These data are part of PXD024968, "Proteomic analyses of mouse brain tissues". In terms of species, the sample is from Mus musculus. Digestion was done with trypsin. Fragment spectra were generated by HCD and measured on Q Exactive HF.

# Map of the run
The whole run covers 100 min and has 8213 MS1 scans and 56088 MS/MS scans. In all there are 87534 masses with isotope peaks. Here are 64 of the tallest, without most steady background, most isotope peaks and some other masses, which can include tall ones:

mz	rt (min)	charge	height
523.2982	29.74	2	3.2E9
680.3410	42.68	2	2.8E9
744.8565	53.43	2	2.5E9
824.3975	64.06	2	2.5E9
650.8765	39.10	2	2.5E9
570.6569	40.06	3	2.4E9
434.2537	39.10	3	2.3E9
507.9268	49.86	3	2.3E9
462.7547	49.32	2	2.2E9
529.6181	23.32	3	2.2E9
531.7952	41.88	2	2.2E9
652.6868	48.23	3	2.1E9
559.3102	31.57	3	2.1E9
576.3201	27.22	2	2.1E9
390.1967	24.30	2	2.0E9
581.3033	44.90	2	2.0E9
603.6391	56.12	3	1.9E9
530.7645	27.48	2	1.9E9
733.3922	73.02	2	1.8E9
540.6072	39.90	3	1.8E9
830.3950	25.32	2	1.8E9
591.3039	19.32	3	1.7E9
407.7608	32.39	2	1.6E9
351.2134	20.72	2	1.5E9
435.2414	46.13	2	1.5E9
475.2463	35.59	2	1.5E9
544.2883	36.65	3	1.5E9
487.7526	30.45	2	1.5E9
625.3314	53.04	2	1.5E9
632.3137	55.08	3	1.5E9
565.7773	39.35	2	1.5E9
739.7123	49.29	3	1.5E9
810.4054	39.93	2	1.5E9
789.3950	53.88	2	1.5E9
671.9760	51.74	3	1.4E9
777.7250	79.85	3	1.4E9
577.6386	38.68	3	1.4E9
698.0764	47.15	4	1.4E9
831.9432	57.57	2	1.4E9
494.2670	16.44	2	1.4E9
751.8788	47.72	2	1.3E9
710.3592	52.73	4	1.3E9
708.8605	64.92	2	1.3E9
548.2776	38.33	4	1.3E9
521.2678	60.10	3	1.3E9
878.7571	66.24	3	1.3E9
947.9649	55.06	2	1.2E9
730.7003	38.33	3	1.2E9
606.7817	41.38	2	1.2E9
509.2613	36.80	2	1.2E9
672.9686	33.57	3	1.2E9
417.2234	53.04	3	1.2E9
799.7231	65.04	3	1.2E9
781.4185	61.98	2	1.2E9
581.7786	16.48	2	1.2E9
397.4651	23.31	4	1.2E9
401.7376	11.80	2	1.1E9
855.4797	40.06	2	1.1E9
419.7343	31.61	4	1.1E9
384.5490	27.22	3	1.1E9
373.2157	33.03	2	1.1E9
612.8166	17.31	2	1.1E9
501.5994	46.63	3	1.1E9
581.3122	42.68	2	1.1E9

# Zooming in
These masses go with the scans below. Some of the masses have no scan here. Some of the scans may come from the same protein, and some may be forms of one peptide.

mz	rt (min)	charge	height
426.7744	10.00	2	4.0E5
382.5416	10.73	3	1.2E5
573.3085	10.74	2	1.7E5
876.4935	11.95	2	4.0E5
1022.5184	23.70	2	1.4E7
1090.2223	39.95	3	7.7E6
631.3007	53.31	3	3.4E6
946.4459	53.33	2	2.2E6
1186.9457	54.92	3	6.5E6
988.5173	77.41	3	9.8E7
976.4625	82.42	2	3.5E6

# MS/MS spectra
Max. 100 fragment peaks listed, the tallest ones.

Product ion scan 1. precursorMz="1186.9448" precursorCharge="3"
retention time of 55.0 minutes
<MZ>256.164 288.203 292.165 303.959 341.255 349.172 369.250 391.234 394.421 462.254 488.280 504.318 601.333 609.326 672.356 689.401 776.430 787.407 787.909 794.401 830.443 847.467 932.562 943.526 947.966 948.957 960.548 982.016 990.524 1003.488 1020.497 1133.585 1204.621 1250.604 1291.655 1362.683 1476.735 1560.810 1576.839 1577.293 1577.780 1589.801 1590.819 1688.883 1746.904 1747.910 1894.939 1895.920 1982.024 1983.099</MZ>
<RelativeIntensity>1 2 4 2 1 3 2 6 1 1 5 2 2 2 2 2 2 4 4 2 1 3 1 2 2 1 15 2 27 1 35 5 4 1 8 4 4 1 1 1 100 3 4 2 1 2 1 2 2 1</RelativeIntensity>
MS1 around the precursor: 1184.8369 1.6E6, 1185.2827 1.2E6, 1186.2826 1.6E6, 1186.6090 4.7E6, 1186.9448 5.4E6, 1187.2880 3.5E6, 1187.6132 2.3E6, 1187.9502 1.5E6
Possible sequences: unassigned

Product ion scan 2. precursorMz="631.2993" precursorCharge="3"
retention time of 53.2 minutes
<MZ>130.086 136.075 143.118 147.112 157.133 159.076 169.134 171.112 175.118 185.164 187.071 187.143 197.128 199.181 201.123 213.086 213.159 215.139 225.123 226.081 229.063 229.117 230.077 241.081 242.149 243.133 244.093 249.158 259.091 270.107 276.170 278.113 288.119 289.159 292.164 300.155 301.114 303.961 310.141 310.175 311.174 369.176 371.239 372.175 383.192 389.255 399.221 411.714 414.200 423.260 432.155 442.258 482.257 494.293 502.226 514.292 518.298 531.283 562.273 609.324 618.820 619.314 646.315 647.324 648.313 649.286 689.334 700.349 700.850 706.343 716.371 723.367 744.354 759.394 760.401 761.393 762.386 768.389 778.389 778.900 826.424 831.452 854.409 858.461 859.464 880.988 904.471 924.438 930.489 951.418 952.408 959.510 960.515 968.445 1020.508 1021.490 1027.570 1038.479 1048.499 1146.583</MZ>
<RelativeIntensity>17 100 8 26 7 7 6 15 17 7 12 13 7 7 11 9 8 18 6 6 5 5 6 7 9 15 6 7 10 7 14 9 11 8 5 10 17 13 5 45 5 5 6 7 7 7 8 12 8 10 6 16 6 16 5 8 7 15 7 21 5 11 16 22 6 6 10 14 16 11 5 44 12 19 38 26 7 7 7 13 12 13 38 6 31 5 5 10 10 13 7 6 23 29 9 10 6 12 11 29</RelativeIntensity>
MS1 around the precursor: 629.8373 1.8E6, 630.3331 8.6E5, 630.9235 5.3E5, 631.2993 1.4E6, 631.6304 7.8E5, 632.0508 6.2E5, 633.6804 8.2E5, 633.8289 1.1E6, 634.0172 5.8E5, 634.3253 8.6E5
Possible sequences:
- FKLEENYNMNDALYK - 99%
Source protein: Serpin B6 (Serpinb6, Q60854)
Ion assignments:
- y(1), 147.11
- y(2), 310.18
- y(3), 423.26
- y(4), 494.29
- y(5), 609.32
- y(6), 723.37
- y(7), 854.41
- y(8), 968.45
- b(2), 276.17
- b(3), 389.26
- b(4), 518.30
- b(6), 761.39
- b(7), 924.44
- b(8), 1038.48
- y(1)-NH3, 130.09
- y(2)-H2O, 292.16
- y(6)-NH3, 706.34
- y(8)-NH3, 951.42
- b(3)-H2O, 371.24
- b(6)-NH3, 744.35
- internal DAL, 300.16
- internal NDA, 301.11
- internal LEE, 372.18
- internal NDAL, 414.20
- internal MNDA, 432.16
- Y immonium, 136.08

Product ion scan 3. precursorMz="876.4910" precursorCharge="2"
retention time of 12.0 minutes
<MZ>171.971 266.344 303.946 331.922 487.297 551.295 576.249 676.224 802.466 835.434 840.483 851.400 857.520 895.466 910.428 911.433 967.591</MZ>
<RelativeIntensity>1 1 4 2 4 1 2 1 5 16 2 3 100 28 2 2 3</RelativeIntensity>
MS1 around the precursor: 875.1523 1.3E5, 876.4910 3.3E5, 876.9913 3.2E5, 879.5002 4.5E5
Possible sequences:
- RLEDGIPNQALREIK - 40%
Source protein: Cyclin-dependent kinase 20 (Cdk20, Q9JHU3), if the peptide is right
Ion assignments:
- y(7), 857.52
- b(8), 895.47
- y(7)-NH3, 840.48

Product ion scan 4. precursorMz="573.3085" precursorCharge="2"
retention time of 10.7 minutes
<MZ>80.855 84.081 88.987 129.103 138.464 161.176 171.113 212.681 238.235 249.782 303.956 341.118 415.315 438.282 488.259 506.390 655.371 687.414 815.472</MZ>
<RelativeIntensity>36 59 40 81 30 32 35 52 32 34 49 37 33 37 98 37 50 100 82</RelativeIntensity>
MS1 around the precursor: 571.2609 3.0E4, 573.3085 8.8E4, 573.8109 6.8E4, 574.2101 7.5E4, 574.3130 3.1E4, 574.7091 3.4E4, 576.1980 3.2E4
Possible sequences:
- VAC[Carbamidomethyl]QGEVVRK - 90%
Source protein: Bifunctional glutamate/proline--tRNA ligase (Eprs1, Q8CGC7)
Ion assignments:
- y(6), 687.41
- y(7), 815.47
- y(8)++, 488.26
- b(2), 171.11
- y(1)-H2O, 129.10
- K-NH3 immonium, 84.08

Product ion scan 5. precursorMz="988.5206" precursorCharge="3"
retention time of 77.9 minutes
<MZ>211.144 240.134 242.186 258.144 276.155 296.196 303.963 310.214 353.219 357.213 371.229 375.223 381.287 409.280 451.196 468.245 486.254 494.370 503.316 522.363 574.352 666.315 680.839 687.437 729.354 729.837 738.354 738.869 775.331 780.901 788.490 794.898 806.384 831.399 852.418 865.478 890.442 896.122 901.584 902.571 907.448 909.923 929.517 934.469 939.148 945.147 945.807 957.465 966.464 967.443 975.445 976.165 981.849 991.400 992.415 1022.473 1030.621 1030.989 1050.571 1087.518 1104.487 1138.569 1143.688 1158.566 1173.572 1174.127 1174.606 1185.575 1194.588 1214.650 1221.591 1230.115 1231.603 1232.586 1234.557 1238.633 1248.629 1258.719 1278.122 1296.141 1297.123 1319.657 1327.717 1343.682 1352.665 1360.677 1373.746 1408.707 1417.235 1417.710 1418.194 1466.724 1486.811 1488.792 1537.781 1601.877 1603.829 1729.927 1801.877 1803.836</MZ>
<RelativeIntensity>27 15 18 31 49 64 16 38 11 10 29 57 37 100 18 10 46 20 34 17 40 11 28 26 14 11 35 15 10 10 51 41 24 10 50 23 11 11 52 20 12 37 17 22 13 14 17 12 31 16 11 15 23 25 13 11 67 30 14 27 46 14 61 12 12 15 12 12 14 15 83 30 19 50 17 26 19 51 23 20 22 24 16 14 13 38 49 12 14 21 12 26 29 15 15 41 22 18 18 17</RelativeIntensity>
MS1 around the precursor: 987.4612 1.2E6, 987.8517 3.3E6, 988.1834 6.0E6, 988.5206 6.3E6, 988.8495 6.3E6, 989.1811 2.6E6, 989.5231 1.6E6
Possible sequences:
- LGPTLQGKAVTVYTNYPLPGEAFNREK - 35%
Ion assignments:
- y(2), 276.16
- y(2)-H2O, 258.14
- y(26)-NH3++, 1417.24
- b(12)-H2O++, 574.35

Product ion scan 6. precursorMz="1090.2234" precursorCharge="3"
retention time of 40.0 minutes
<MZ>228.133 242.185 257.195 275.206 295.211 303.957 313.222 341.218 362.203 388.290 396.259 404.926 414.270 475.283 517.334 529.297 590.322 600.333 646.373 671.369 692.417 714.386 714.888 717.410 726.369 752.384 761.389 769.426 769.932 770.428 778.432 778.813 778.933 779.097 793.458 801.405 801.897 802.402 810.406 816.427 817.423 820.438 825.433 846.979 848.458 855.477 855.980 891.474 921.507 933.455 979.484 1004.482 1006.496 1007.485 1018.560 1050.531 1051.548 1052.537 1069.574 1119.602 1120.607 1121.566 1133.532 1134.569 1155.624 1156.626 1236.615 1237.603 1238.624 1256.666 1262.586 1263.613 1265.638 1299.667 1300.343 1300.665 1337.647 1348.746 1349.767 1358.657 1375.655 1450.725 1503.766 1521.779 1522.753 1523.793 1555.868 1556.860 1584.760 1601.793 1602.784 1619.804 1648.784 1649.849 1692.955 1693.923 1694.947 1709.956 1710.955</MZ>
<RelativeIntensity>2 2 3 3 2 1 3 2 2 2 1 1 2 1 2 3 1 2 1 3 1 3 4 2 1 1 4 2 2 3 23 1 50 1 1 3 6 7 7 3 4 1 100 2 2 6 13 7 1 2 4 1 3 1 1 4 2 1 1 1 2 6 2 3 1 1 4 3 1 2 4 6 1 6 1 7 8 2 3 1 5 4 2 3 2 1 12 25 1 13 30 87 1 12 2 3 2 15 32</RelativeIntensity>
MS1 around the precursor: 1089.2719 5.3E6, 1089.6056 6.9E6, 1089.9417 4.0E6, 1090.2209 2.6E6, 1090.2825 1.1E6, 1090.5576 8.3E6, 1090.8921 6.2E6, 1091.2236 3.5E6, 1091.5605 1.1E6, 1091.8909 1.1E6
Possible sequences: unassigned

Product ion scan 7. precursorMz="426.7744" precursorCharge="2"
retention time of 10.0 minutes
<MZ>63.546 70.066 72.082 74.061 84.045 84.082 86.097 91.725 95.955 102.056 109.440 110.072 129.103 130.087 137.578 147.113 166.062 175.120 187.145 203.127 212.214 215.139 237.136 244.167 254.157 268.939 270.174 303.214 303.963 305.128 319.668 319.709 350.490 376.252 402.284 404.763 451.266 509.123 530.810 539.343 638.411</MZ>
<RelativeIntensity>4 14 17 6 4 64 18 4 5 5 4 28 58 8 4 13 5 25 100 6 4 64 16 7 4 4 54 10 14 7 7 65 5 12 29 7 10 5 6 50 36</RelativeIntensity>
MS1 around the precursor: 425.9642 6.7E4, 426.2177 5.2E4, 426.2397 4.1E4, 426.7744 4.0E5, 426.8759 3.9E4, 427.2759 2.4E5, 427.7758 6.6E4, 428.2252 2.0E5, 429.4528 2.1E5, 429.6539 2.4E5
Possible sequences:
- TLVHVKR - 99%
Source protein: Bifunctional glutamate/proline--tRNA ligase (Eprs1, Q8CGC7)
Ion assignments:
- y(1), 175.12
- y(2), 303.21
- y(3), 402.28
- y(4), 539.34
- y(4)++, 270.17
- y(5), 638.41
- y(5)++, 319.71
- y(6)++, 376.25
- b(2), 215.14
- b(4), 451.27
- a(1), 74.06
- a(2), 187.15
- internal VH, 237.14
- V immonium, 72.08
- K-NH3 immonium, 84.08
- L/I immonium, 86.10
- H immonium, 110.07

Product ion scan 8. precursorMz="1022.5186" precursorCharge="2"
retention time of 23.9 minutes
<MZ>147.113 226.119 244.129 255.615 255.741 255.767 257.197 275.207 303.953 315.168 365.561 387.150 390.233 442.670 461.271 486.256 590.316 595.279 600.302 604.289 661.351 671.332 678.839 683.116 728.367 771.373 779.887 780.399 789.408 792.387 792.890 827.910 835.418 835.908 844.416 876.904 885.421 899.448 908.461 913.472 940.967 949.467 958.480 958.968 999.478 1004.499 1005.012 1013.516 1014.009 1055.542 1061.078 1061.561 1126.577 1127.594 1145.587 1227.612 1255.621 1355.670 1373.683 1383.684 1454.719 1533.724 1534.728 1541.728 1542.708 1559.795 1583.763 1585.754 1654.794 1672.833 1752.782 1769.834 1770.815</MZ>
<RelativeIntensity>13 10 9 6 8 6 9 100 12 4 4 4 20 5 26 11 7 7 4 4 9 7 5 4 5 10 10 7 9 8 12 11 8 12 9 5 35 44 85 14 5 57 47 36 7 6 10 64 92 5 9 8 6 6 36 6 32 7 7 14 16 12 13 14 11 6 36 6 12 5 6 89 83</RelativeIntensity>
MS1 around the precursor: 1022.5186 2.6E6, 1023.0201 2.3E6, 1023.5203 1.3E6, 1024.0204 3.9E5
Possible sequences: not identified

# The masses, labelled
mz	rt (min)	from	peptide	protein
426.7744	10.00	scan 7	TLVHVKR	Eprs1
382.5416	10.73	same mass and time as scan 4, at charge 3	VAC[Carbamidomethyl]QGEVVRK	Eprs1
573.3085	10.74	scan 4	VAC[Carbamidomethyl]QGEVVRK	Eprs1
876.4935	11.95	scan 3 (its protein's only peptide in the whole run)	RLEDGIPNQALREIK (only a guess)	Cdk20, if the peptide is right (rests on one peptide)
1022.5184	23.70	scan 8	unknown	-
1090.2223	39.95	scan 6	unknown	-
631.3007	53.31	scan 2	FKLEENYNMNDALYK	Serpinb6
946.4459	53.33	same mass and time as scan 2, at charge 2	FKLEENYNMNDALYK	Serpinb6
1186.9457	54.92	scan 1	unknown	-
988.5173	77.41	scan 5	LGPTLQGKAVTVYTNYPLPGEAFNREK (only a guess)	-
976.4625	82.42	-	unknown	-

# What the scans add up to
- Scans 4 and 7: 2 peptides of Bifunctional glutamate/proline--tRNA ligase (Eprs1, Q8CGC7). These scans cover residues 143-149 and 908-917 of its 1512 residues.